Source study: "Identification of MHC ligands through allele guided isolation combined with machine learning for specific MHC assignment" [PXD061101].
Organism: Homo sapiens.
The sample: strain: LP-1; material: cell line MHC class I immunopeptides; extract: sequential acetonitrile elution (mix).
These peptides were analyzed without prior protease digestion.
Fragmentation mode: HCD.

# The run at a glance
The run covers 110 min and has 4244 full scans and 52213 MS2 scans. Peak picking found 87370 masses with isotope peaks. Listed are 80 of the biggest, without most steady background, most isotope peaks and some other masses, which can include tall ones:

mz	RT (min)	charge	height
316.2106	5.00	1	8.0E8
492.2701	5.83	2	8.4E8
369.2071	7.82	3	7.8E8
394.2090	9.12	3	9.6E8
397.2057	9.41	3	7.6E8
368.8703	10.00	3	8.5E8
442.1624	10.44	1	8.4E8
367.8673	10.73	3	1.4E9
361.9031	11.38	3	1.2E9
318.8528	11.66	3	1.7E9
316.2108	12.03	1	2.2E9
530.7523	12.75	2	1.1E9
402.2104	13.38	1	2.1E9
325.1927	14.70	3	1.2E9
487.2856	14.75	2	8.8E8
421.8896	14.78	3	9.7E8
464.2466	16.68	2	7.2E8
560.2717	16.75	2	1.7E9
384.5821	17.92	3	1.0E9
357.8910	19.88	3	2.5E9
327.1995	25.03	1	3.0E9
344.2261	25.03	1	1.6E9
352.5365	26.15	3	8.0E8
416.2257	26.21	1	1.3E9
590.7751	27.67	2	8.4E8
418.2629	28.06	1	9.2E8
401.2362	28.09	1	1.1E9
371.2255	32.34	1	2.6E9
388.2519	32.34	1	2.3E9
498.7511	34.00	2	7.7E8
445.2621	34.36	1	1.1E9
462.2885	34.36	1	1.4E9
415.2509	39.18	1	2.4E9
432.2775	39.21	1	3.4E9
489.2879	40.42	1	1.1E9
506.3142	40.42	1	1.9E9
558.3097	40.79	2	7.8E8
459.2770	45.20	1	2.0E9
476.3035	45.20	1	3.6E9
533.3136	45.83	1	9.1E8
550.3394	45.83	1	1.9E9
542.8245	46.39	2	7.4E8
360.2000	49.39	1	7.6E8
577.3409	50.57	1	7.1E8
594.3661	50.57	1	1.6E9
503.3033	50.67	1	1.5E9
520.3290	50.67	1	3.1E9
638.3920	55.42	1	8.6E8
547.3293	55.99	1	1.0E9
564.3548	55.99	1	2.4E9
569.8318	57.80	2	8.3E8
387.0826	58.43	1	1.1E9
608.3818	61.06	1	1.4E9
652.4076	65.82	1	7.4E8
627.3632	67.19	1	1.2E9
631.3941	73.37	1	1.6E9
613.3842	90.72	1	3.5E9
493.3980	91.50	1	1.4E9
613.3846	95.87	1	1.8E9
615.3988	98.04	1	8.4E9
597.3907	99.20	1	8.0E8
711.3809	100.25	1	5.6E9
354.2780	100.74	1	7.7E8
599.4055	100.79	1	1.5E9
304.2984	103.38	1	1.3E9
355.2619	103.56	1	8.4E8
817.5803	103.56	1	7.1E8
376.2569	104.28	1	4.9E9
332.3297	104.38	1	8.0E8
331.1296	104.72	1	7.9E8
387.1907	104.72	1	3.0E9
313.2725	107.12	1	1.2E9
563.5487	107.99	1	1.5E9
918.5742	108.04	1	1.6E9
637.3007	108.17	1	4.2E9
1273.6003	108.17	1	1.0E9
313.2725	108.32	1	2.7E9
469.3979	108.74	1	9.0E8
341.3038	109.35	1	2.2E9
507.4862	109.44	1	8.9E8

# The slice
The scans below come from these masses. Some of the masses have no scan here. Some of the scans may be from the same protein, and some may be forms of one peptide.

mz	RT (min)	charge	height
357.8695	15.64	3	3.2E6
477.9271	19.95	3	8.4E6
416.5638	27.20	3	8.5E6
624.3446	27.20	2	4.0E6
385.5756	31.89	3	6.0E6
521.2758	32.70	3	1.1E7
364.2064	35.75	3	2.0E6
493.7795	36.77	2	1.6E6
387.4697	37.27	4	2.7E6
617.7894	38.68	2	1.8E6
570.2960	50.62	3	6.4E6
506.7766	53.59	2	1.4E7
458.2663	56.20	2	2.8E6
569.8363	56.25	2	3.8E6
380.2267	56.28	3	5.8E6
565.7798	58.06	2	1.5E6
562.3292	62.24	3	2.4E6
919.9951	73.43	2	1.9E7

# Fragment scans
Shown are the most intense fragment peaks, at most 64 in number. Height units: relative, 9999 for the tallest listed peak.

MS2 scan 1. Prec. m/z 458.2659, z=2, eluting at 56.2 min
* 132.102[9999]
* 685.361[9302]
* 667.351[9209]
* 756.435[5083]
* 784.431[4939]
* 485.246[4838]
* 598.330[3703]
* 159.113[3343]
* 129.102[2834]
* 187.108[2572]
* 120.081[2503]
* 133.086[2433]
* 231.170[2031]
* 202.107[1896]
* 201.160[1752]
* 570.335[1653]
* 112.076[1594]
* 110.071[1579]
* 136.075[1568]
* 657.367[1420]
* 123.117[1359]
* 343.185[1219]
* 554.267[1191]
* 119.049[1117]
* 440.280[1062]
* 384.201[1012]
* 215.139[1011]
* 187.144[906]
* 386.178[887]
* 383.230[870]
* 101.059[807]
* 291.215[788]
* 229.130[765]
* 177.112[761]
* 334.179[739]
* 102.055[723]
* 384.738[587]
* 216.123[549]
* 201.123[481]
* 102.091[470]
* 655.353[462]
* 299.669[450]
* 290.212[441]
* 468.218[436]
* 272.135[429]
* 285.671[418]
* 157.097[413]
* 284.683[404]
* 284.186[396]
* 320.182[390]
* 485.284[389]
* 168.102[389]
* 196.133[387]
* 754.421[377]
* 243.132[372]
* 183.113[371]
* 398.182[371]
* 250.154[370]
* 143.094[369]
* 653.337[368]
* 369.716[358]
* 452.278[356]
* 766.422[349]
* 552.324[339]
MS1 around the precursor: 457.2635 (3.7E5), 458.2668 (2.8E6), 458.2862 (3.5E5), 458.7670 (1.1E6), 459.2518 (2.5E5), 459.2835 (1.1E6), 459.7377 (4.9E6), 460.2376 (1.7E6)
Top candidate: unknown

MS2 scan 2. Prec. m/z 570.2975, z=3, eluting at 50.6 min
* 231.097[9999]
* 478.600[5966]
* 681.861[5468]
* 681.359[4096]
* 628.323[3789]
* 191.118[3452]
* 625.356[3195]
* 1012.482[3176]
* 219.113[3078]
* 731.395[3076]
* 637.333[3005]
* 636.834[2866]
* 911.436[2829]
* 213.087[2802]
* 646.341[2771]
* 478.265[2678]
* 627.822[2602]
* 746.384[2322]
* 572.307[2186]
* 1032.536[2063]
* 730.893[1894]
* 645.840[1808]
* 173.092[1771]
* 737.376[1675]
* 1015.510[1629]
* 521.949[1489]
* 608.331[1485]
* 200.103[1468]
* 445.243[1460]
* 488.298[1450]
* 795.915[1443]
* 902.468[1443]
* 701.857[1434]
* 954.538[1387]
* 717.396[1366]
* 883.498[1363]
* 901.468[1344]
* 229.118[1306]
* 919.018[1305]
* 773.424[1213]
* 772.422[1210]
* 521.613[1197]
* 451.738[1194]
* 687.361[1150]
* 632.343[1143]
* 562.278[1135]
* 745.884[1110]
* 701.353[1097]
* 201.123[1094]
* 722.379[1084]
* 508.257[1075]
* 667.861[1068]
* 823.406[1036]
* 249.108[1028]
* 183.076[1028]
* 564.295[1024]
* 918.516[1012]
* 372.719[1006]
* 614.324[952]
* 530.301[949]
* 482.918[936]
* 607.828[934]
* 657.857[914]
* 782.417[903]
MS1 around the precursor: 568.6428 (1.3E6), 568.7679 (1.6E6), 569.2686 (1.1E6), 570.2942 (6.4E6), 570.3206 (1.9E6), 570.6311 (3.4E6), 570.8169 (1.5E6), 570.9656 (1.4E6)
Top candidate: FAIRHFENKFAVET
Probability: 99%
Other contenders: n/a
Protein: Integral membrane protein 2B (ITM2B, Q9Y287)
Ions assigned: {"191.118": "a2+", "219.113": "b2+", "231.097": "y2-H2O+", "249.108": "y2+", "488.298": "b4+", "508.257": "b8++", "564.295": "p-H2O+++", "572.307": "b9++", "608.331": "b5-NH3+", "625.356": "b5+", "636.834": "b10-H2O++", "637.333": "b10-NH3++", "645.840": "b10++", "646.341": "b10++ iso1", "681.359": "b11++", "681.861": "b11++ iso1", "722.379": "b12-NH3++", "730.893": "b12++", "731.395": "b12++ iso1", "737.376": "y12-NH3++", "745.884": "y12++", "772.422": "b6+", "773.424": "b6+ iso1", "901.468": "b7+", "902.468": "b7+ iso1", "1015.510": "b8+"}

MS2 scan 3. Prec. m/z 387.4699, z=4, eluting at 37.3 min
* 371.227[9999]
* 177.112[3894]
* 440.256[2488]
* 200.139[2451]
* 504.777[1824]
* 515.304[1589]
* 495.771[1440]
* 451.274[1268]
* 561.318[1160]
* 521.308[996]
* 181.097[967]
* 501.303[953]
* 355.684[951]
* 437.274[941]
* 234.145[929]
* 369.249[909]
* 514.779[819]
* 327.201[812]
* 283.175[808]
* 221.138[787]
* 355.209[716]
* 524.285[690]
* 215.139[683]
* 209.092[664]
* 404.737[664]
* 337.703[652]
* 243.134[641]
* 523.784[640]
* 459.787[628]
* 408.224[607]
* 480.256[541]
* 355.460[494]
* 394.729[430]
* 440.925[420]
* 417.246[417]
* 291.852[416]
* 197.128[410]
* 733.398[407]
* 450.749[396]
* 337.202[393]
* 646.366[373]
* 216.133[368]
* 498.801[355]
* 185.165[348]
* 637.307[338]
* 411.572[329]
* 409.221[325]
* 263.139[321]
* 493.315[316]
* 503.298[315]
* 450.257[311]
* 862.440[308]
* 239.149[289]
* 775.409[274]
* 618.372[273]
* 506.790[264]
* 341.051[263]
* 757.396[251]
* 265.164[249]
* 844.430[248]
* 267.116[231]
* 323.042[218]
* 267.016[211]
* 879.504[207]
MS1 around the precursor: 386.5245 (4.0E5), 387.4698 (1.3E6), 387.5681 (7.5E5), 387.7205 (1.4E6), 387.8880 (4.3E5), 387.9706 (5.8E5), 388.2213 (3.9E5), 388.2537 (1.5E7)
Top candidate: EPAKIEAFRASLSK
Probability: 99%
Other contenders: n/a
Protein: Phosphoglycerate kinase 1 (PGK1, P00558)
Ions assigned: {"209.092": "b2-H2O+", "216.133": "y2-H2O+", "221.138": "y6+++", "234.145": "y2+", "355.209": "y13++++", "355.460": "y13++++ iso1", "371.227": "internal KIE", "404.737": "y7++", "408.224": "b4-H2O+", "417.246": "y11+++", "440.256": "y8++", "440.925": "y12+++", "495.771": "y9-H2O++", "504.777": "y9++", "521.308": "b5-H2O+", "561.318": "y10++", "879.504": "y8+"}

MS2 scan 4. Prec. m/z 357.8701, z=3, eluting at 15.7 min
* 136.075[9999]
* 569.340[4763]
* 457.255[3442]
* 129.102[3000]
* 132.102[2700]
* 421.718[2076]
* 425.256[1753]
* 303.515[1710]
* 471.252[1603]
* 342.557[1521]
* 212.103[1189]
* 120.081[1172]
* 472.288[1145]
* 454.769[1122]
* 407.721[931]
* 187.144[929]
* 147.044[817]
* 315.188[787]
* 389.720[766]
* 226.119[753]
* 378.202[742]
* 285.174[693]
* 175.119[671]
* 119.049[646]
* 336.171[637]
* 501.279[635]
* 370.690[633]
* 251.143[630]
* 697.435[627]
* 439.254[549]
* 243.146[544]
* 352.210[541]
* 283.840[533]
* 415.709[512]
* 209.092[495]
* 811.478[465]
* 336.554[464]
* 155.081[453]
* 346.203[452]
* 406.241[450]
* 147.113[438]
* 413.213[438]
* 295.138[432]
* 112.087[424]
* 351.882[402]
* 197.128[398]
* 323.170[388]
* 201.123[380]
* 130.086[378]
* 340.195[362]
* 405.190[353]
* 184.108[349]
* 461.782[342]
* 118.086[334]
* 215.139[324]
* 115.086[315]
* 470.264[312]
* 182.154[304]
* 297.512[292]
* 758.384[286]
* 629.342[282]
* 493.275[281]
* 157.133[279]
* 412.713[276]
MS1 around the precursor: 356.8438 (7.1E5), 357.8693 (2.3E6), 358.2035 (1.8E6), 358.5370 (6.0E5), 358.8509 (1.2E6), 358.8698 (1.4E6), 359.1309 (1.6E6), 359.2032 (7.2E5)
Top candidate: YPNKPPTVR
Probability: 99%
Other contenders: n/a
Protein: Ubiquitin-conjugating enzyme E2 A (UBE2A, P49459) (or a close relative)
Ions assigned: {"112.087": "immonium R-NH3", "136.075": "immonium Y", "175.119": "y1+", "285.174": "y5++", "303.515": "y8+++", "340.195": "internal PNK", "406.241": "y7++", "454.769": "y8++", "472.288": "y4+", "569.340": "y5+", "697.435": "y6+", "811.478": "y7+"}

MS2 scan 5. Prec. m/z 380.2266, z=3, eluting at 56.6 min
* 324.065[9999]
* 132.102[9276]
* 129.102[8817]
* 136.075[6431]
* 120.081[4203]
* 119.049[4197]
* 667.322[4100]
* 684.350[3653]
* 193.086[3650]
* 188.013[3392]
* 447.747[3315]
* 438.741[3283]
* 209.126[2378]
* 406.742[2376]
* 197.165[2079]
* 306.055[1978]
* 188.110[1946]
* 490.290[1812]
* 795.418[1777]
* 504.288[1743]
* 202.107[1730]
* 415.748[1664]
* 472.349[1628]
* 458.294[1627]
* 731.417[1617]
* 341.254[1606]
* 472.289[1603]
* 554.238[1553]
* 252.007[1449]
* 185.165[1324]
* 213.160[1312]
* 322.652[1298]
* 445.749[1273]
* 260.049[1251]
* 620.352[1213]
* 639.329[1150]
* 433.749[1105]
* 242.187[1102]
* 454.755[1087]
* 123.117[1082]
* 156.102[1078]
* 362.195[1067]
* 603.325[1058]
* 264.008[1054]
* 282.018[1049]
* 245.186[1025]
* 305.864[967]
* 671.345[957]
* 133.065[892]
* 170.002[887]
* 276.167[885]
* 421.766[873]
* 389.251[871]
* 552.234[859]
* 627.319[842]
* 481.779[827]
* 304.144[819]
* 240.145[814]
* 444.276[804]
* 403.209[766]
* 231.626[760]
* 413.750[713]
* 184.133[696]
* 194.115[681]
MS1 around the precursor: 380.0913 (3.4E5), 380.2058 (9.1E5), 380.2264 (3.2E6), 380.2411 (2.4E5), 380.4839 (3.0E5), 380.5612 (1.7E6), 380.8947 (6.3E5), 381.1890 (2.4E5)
Top candidate: M[+15.9949]RYSLKVLL
Probability: 99%
Other contenders: n/a
Protein: Carnitine O-palmitoyltransferase 1, liver isoform (CPT1A, P50416)
Ions assigned: {"132.102": "y1+", "136.075": "immonium Y", "240.145": "b2-CH4SO+", "245.186": "y2+", "304.144": "b2+", "341.254": "internal LKV", "403.209": "b3-CH4SO+", "438.741": "b7-H2O++", "447.747": "b7++", "472.349": "y4+", "504.288": "b8++", "554.238": "b4+", "603.325": "b5-CH4SO+", "639.329": "a5+", "667.322": "b5+", "731.417": "b6-CH4SO+", "795.418": "b6+"}

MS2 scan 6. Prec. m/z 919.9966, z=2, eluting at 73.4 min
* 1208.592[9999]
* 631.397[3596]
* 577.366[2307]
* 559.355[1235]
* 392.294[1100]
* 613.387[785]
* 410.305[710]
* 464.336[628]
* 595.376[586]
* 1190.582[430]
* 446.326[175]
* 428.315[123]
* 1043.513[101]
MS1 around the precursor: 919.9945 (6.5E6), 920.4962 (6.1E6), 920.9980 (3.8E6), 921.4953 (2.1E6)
Top candidate: unidentified

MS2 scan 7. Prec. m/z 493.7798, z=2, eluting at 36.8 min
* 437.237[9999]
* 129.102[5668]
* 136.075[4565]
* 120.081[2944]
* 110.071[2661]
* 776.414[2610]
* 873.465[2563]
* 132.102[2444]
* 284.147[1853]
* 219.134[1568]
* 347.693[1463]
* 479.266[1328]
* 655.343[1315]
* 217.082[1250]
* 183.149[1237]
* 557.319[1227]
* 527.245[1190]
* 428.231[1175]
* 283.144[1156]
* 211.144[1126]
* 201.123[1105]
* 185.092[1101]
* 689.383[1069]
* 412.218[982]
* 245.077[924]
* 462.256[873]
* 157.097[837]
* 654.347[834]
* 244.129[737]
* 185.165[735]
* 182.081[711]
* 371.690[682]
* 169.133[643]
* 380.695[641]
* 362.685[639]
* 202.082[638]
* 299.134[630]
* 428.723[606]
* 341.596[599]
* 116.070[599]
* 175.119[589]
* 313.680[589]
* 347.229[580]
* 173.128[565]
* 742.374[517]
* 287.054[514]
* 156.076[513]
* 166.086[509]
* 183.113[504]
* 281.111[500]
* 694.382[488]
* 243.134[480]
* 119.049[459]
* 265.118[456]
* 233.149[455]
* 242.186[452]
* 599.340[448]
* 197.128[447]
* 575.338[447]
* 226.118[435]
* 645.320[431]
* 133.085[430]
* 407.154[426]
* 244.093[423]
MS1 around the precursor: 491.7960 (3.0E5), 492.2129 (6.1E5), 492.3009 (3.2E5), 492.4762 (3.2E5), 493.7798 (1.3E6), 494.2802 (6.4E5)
Top candidate: IPSNIDKSL
Probability: 99%
Other contenders: n/a
Protein: Probable ATP-dependent RNA helicase DDX6 (DDX6, P26196)
Ions assigned: {"132.102": "y1+", "183.149": "a2+", "201.123": "y2-H2O+", "211.144": "b2+", "219.134": "y2+", "299.134": "internal PSN", "347.229": "y3+", "412.218": "b4+", "428.231": "b8++", "428.723": "y8-NH3++", "437.237": "y8++", "462.256": "y4+", "527.245": "internal PSNID", "575.338": "y5+", "655.343": "internal PSNIDK", "689.383": "y6+", "776.414": "y7+", "873.465": "y8+"}

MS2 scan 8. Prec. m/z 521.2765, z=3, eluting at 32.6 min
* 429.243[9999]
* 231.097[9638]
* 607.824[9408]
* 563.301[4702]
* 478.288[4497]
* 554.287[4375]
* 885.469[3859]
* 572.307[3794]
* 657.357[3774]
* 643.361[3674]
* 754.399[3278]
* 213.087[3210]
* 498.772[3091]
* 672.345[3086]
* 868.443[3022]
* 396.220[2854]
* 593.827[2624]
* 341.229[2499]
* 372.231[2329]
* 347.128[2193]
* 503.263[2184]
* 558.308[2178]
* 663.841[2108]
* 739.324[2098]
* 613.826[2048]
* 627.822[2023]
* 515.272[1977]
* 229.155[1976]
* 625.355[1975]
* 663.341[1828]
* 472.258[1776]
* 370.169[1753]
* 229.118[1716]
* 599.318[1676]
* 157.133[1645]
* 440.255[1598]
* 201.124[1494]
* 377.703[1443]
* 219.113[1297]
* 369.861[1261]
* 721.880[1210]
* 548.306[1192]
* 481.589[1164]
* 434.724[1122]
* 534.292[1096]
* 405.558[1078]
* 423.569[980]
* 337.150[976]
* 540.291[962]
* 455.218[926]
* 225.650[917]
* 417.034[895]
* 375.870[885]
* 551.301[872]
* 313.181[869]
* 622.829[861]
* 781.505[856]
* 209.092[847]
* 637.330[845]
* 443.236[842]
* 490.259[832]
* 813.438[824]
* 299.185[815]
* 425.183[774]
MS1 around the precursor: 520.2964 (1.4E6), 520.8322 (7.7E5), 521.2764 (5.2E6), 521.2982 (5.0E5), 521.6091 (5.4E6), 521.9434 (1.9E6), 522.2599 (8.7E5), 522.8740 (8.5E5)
Against scan 2, the neutral mass is about 147.06 Da lighter. Moved by the same mass: scan 2's b4+ to 341.229 (b3+ here), b5+ to 478.288 (b4+ here), b6+ to 625.355 (b5+ here), b7+ to 754.399 (b6+ here), b8+ to 868.443 (b7+ here).
Top candidate: AIRHFENKFAVET
Probability: 99%
Other contenders: n/a
Protein: Integral membrane protein 2B (ITM2B, Q9Y287)
Ions assigned: {"157.133": "a2+", "201.124": "internal VE-CO", "219.113": "internal FA", "229.118": "internal VE", "231.097": "y2-H2O+", "313.181": "b5++", "341.229": "b3+", "377.703": "b6++", "434.724": "b7++", "478.288": "b4+", "490.259": "b8-NH3++", "498.772": "b8++", "515.272": "p-H2O+++", "563.301": "b9-H2O++", "572.307": "b9++", "607.824": "b10++", "625.355": "b5+", "657.357": "b11++", "721.880": "b12++", "754.399": "b6+", "868.443": "b7+"}

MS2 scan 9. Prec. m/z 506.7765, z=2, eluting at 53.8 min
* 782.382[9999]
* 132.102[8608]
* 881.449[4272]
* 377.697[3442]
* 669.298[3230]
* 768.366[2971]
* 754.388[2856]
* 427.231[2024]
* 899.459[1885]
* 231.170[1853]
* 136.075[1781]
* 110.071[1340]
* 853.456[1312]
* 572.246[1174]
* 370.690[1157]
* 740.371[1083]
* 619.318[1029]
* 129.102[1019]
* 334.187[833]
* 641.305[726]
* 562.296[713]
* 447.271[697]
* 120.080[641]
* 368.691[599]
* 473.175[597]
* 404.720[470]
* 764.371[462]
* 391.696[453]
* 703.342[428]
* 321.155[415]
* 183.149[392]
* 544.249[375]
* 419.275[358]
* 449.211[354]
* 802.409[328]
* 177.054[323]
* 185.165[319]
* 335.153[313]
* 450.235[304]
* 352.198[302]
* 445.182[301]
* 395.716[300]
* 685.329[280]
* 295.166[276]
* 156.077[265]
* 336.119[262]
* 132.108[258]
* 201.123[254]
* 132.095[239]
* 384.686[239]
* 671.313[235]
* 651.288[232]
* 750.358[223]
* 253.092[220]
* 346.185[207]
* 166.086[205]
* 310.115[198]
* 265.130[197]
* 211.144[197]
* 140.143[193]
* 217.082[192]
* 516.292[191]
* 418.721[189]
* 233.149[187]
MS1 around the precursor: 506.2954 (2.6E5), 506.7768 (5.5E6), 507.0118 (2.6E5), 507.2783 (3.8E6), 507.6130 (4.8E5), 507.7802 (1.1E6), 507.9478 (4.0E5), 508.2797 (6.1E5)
Top candidate: IPVHDGYVL
Probability: 99%
Other contenders: n/a
Protein: Actin-like protein 6A (ACTL6A, O96019) (or a close relative)
Ions assigned: {"110.071": "immonium H", "132.102": "y1+", "136.075": "immonium Y", "183.149": "a2+", "211.144": "b2+", "231.170": "y2+", "253.092": "internal HD", "310.115": "internal HDG", "334.187": "internal PVH", "336.119": "internal DGY", "391.696": "b7++", "419.275": "a4+", "447.271": "b4+", "449.211": "internal PVHD", "450.235": "y8++", "473.175": "internal HDGY", "562.296": "b5+", "619.318": "b6+", "669.298": "internal PVHDGY", "685.329": "y6-H2O+", "703.342": "y6+", "754.388": "a7+", "764.371": "b7-H2O+", "782.382": "b7+", "802.409": "y7+", "853.456": "a8+", "881.449": "b8+", "899.459": "y8+"}

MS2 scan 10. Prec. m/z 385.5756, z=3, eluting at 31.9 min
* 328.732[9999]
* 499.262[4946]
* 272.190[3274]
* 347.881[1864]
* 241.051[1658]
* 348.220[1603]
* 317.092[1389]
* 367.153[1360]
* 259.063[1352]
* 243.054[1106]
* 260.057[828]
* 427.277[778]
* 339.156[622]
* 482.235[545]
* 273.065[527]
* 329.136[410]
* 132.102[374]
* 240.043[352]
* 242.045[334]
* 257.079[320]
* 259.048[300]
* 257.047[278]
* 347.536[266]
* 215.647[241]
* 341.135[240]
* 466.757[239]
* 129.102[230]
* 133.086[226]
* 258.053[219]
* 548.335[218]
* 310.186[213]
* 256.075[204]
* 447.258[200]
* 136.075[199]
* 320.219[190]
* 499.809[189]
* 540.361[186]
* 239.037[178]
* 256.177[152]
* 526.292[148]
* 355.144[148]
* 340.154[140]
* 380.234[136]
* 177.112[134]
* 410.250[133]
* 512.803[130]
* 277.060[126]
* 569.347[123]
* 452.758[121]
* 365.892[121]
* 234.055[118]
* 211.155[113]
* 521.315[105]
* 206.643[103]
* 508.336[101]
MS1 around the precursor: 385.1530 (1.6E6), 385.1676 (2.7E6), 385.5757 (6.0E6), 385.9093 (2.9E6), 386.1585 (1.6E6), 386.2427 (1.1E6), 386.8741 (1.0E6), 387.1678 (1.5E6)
Top candidate: RVQDVRRLL
Probability: 95%
Other contenders: n/a
Protein: Anaphase-promoting complex subunit 1 (ANAPC1, Q9H1A4)
Ions assigned: {"132.102": "y1+", "256.177": "b2+", "320.219": "y5-NH3++", "328.732": "y5++", "447.258": "b7-NH3++", "482.235": "b4-NH3+", "499.262": "b4+", "499.809": "y8++", "540.361": "y4-NH3+"}

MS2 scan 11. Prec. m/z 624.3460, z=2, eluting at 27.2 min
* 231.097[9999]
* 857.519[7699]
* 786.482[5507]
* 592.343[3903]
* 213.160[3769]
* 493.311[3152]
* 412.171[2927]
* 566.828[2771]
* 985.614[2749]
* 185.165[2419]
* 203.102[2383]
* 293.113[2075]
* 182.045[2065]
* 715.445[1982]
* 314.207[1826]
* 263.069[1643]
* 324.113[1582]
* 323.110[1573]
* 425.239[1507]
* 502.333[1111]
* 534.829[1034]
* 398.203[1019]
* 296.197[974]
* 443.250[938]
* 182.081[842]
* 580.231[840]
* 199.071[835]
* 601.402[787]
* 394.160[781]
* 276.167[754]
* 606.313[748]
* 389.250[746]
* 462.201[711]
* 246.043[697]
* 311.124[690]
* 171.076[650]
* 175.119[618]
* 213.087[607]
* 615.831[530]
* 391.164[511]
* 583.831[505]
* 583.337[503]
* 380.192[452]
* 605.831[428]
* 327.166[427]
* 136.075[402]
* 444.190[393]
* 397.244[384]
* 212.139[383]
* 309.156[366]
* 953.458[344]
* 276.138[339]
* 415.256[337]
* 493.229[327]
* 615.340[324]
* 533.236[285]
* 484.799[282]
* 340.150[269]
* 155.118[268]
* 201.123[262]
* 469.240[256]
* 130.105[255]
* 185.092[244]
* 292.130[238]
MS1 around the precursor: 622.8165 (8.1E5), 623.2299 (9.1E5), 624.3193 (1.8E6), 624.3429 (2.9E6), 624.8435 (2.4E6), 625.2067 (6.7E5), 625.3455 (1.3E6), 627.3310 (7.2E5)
Top candidate: DM[+15.9949]KAANVLITR
Probability: 90%
Other contenders: n/a
Protein: Cyclin-dependent kinase 9 (CDK9, P50750)
Ions assigned: {"175.119": "y1+", "199.071": "b2-CH4SO+", "263.069": "b2+", "276.167": "y2+", "327.166": "b3-CH4SO+", "389.250": "y3+", "391.164": "b3+", "398.203": "b4-CH4SO+", "444.190": "b4-H2O+", "462.201": "b4+", "469.240": "b5-CH4SO+", "484.799": "y9-NH3++", "493.311": "y9++", "502.333": "y4+", "533.236": "b5+", "534.829": "y10-CH4SO++", "566.828": "y10++", "592.343": "p-CH4SO++", "601.402": "y5+", "615.340": "p-H2O++", "615.831": "p-NH3++", "715.445": "y6+", "786.482": "y7+", "857.519": "y8+", "985.614": "y9+"}

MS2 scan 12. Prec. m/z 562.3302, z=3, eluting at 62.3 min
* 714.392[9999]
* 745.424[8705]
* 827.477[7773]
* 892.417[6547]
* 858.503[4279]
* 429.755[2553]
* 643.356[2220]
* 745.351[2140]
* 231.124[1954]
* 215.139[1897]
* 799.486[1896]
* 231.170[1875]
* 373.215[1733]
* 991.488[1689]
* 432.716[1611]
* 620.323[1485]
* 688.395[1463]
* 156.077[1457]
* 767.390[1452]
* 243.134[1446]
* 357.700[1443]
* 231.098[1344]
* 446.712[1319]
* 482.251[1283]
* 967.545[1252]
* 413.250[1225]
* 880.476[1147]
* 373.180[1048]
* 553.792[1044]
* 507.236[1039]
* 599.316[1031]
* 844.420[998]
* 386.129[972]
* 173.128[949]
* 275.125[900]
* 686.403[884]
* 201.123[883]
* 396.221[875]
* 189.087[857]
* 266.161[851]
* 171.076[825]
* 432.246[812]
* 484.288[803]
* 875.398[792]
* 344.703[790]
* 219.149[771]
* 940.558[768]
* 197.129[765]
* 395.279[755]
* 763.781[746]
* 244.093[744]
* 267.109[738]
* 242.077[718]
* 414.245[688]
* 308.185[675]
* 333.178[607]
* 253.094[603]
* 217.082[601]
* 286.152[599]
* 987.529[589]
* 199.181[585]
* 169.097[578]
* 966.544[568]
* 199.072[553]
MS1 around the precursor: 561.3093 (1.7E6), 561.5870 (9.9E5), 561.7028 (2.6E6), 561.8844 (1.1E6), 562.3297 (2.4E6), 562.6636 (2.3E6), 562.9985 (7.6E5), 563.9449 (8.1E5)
Top candidate: ERPFLAILGGAKVADK
Probability: 99%
Other contenders: n/a
Protein: Phosphoglycerate kinase 1 (PGK1, P00558)
Ions assigned: {"286.152": "b2+", "333.178": "y3+", "344.703": "y7++", "357.700": "b6++", "373.215": "y8++", "414.245": "b7++", "429.755": "y9++", "432.246": "y4+", "643.356": "b5+", "688.395": "y7+", "714.392": "b6+", "745.424": "y8+", "799.486": "a7+", "827.477": "b7+", "858.503": "y9+", "940.558": "b8+"}

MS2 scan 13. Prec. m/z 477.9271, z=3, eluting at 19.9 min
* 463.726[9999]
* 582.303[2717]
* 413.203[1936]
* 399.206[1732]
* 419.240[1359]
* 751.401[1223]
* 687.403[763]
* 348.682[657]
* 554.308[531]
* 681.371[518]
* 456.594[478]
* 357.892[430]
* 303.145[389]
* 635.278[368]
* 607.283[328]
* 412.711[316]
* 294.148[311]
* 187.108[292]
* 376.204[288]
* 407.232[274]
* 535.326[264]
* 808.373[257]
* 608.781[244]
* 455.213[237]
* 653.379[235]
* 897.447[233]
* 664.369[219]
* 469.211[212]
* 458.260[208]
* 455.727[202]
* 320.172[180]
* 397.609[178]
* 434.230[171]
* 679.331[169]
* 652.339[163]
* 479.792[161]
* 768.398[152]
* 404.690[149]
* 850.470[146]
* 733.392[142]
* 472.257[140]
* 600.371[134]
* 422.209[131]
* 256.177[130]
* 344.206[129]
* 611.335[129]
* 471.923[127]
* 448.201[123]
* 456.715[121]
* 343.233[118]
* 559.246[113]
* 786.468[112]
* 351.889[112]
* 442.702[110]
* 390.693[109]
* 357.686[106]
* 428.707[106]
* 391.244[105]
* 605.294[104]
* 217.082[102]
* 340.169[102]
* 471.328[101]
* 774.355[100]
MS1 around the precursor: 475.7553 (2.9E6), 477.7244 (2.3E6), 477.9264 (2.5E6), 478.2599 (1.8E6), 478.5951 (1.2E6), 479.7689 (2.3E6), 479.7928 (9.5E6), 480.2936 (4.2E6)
Top candidate: RVYYVSEKIM[+15.9949]K
Probability: 99%
Other contenders: n/a
Protein: 60S ribosome subunit biogenesis protein NIP7 homolog (NIP7, Q9Y221)
Ions assigned: {"256.177": "b2+", "294.148": "y2+", "343.233": "y3-CH4SO+", "344.206": "y6-CH4SO++", "376.204": "y6++", "391.244": "a3+", "407.232": "y3+", "419.240": "b3+", "456.594": "p-CH4SO+++", "458.260": "internal SEKI", "471.328": "y4-CH4SO+", "471.923": "p-H2O+++", "472.257": "p-H2O+++ iso1", "535.326": "y4+", "554.308": "a4+", "582.303": "b4+", "600.371": "y5-CH4SO+", "653.379": "a5+", "664.369": "y5+", "681.371": "b5+", "687.403": "y6-CH4SO+", "733.392": "y6-H2O+", "751.401": "y6+", "768.398": "b6+", "786.468": "y7-CH4SO+", "850.470": "y7+", "897.447": "b7+"}

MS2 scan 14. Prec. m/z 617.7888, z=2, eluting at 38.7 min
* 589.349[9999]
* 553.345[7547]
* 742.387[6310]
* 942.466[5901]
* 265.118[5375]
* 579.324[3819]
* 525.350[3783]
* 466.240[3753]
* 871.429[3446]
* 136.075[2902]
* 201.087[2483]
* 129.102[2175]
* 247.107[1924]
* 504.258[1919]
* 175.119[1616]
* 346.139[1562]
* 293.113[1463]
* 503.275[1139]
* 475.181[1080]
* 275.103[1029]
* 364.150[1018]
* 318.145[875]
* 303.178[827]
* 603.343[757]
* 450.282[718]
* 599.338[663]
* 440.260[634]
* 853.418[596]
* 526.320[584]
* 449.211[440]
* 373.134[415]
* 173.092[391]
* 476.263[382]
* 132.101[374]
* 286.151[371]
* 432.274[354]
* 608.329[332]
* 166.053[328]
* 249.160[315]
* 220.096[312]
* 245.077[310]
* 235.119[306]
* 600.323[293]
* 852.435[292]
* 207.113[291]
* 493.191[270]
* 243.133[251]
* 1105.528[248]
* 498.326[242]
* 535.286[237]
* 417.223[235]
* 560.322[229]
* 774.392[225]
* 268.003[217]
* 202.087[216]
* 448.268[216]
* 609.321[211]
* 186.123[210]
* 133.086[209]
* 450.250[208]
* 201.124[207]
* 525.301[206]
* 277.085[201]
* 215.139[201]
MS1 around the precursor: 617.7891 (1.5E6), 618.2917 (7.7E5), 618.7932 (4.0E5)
Top candidate: EYAEYIYQR
Probability: 99%
Other contenders: n/a
Protein: Polypeptide N-acetylgalactosaminyltransferase 10 (GALNT10, Q86SR1)
Ions assigned: {"136.075": "immonium Y", "173.092": "internal AE-CO", "175.119": "y1+", "201.087": "internal AE", "265.118": "a2+", "275.103": "b2-H2O+", "286.151": "y2-NH3+", "293.113": "b2+", "303.178": "y2+", "346.139": "b3-H2O+", "364.150": "b3+", "449.211": "y3-NH3+", "466.240": "y3+", "475.181": "b4-H2O+", "493.191": "b4+", "579.324": "y4+", "742.387": "y5+", "853.418": "y6-H2O+", "871.429": "y6+", "942.466": "y7+", "1105.528": "y8+"}

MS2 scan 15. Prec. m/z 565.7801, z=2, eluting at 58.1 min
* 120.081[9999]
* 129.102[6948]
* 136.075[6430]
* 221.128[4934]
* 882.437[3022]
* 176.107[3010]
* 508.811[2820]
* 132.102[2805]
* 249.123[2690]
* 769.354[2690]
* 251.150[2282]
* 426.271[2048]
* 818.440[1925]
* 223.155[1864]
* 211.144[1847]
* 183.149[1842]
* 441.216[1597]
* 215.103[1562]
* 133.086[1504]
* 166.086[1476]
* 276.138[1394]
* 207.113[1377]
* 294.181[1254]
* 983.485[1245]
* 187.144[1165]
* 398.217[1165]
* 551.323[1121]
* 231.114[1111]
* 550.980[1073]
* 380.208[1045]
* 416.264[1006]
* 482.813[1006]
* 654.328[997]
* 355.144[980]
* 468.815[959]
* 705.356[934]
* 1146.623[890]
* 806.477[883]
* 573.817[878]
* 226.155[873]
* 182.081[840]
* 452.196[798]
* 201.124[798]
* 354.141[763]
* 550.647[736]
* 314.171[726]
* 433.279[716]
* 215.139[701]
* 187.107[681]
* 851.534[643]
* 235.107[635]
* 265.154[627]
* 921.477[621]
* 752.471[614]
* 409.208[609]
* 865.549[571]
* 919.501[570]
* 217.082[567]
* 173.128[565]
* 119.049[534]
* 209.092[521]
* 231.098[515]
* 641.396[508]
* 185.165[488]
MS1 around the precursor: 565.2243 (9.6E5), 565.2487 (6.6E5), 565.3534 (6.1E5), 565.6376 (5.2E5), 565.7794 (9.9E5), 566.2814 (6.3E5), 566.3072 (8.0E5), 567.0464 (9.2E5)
Top candidate: FTIDNVM[+15.9949]KF
Probability: 99%
Other contenders: n/a
Protein: Centrosomal protein of 104 kDa (CEP104, O60308)
Ions assigned: {"120.081": "immonium F", "166.086": "y1+", "221.128": "a2+", "231.114": "b2-H2O+", "249.123": "b2+", "294.181": "y2+", "441.216": "y3+", "654.328": "y5+", "705.356": "y6-CH4SO+", "769.354": "y6+", "818.440": "y7-CH4SO+", "882.437": "y7+", "983.485": "y8+"}

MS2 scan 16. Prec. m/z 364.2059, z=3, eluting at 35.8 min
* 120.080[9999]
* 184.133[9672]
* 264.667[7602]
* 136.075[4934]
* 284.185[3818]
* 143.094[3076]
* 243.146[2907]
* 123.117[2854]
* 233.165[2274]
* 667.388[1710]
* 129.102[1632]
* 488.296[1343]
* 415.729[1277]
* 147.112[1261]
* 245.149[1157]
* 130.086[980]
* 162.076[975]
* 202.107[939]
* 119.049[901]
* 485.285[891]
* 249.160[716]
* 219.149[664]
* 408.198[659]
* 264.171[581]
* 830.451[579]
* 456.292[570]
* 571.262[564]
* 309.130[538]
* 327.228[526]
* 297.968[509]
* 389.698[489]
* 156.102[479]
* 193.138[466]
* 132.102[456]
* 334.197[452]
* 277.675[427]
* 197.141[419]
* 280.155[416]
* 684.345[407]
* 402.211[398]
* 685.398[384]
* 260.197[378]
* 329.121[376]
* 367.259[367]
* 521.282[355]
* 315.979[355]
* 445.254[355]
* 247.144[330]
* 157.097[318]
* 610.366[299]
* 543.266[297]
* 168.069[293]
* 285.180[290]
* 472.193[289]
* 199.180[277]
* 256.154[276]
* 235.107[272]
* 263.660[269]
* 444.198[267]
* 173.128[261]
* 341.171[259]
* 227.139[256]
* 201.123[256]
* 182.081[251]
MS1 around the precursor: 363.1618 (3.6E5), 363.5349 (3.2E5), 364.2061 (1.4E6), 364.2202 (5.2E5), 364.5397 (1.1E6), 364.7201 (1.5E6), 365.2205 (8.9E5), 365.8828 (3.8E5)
Top candidate: FLYGNHVLK
Probability: 99%
Other contenders: n/a
Protein: 60S ribosome subunit biogenesis protein NIP7 homolog (NIP7, Q9Y221)
Ions assigned: {"120.080": "immonium F", "129.102": "y1-H2O+", "130.086": "y1-NH3+", "136.075": "immonium Y", "147.112": "y1+", "233.165": "a2+", "243.146": "b2-H2O+", "260.197": "y2+", "309.130": "internal GNH", "334.197": "y6++", "408.198": "internal GNHV", "415.729": "y7++", "472.193": "internal YGNH", "610.366": "y5+", "667.388": "y6+", "830.451": "y7+"}

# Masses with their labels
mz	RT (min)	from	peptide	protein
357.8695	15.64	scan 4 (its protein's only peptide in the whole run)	YPNKPPTVR	UBE2A (or a close relative) (rests on one peptide)
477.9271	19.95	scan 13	RVYYVSEKIM[+15.9949]K	NIP7
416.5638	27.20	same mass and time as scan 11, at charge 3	DM[+15.9949]KAANVLITR	CDK9
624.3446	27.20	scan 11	DM[+15.9949]KAANVLITR	CDK9
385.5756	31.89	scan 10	RVQDVRRLL	ANAPC1
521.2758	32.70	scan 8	AIRHFENKFAVET	ITM2B
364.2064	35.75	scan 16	FLYGNHVLK	NIP7
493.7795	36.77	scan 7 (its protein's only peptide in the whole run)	IPSNIDKSL	DDX6 (rests on one peptide)
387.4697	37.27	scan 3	EPAKIEAFRASLSK	PGK1
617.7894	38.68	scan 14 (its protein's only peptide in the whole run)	EYAEYIYQR	GALNT10 (rests on one peptide)
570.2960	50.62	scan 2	FAIRHFENKFAVET	ITM2B
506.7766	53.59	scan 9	IPVHDGYVL	ACTL6A (or a close relative)
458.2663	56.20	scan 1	unlabelled	-
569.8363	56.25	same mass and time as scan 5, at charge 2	M[+15.9949]RYSLKVLL	CPT1A
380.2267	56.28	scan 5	M[+15.9949]RYSLKVLL	CPT1A
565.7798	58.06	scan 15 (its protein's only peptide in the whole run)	FTIDNVM[+15.9949]KF	CEP104 (rests on one peptide)
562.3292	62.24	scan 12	ERPFLAILGGAKVADK	PGK1
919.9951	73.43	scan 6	unlabelled	-

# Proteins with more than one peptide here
- Scans 2 and 8: 2 peptides of Integral membrane protein 2B (ITM2B, Q9Y287). These scans cover residues 249-262 of its 266 residues.
- Scans 3 and 12: 2 peptides of Phosphoglycerate kinase 1 (PGK1, P00558). These scans cover residues 143-156 and 205-220 of its 417 residues.
- Scans 13 and 16: 2 peptides of 60S ribosome subunit biogenesis protein NIP7 homolog (NIP7, Q9Y221). These scans cover residues 43-53 and 107-115 of its 180 residues.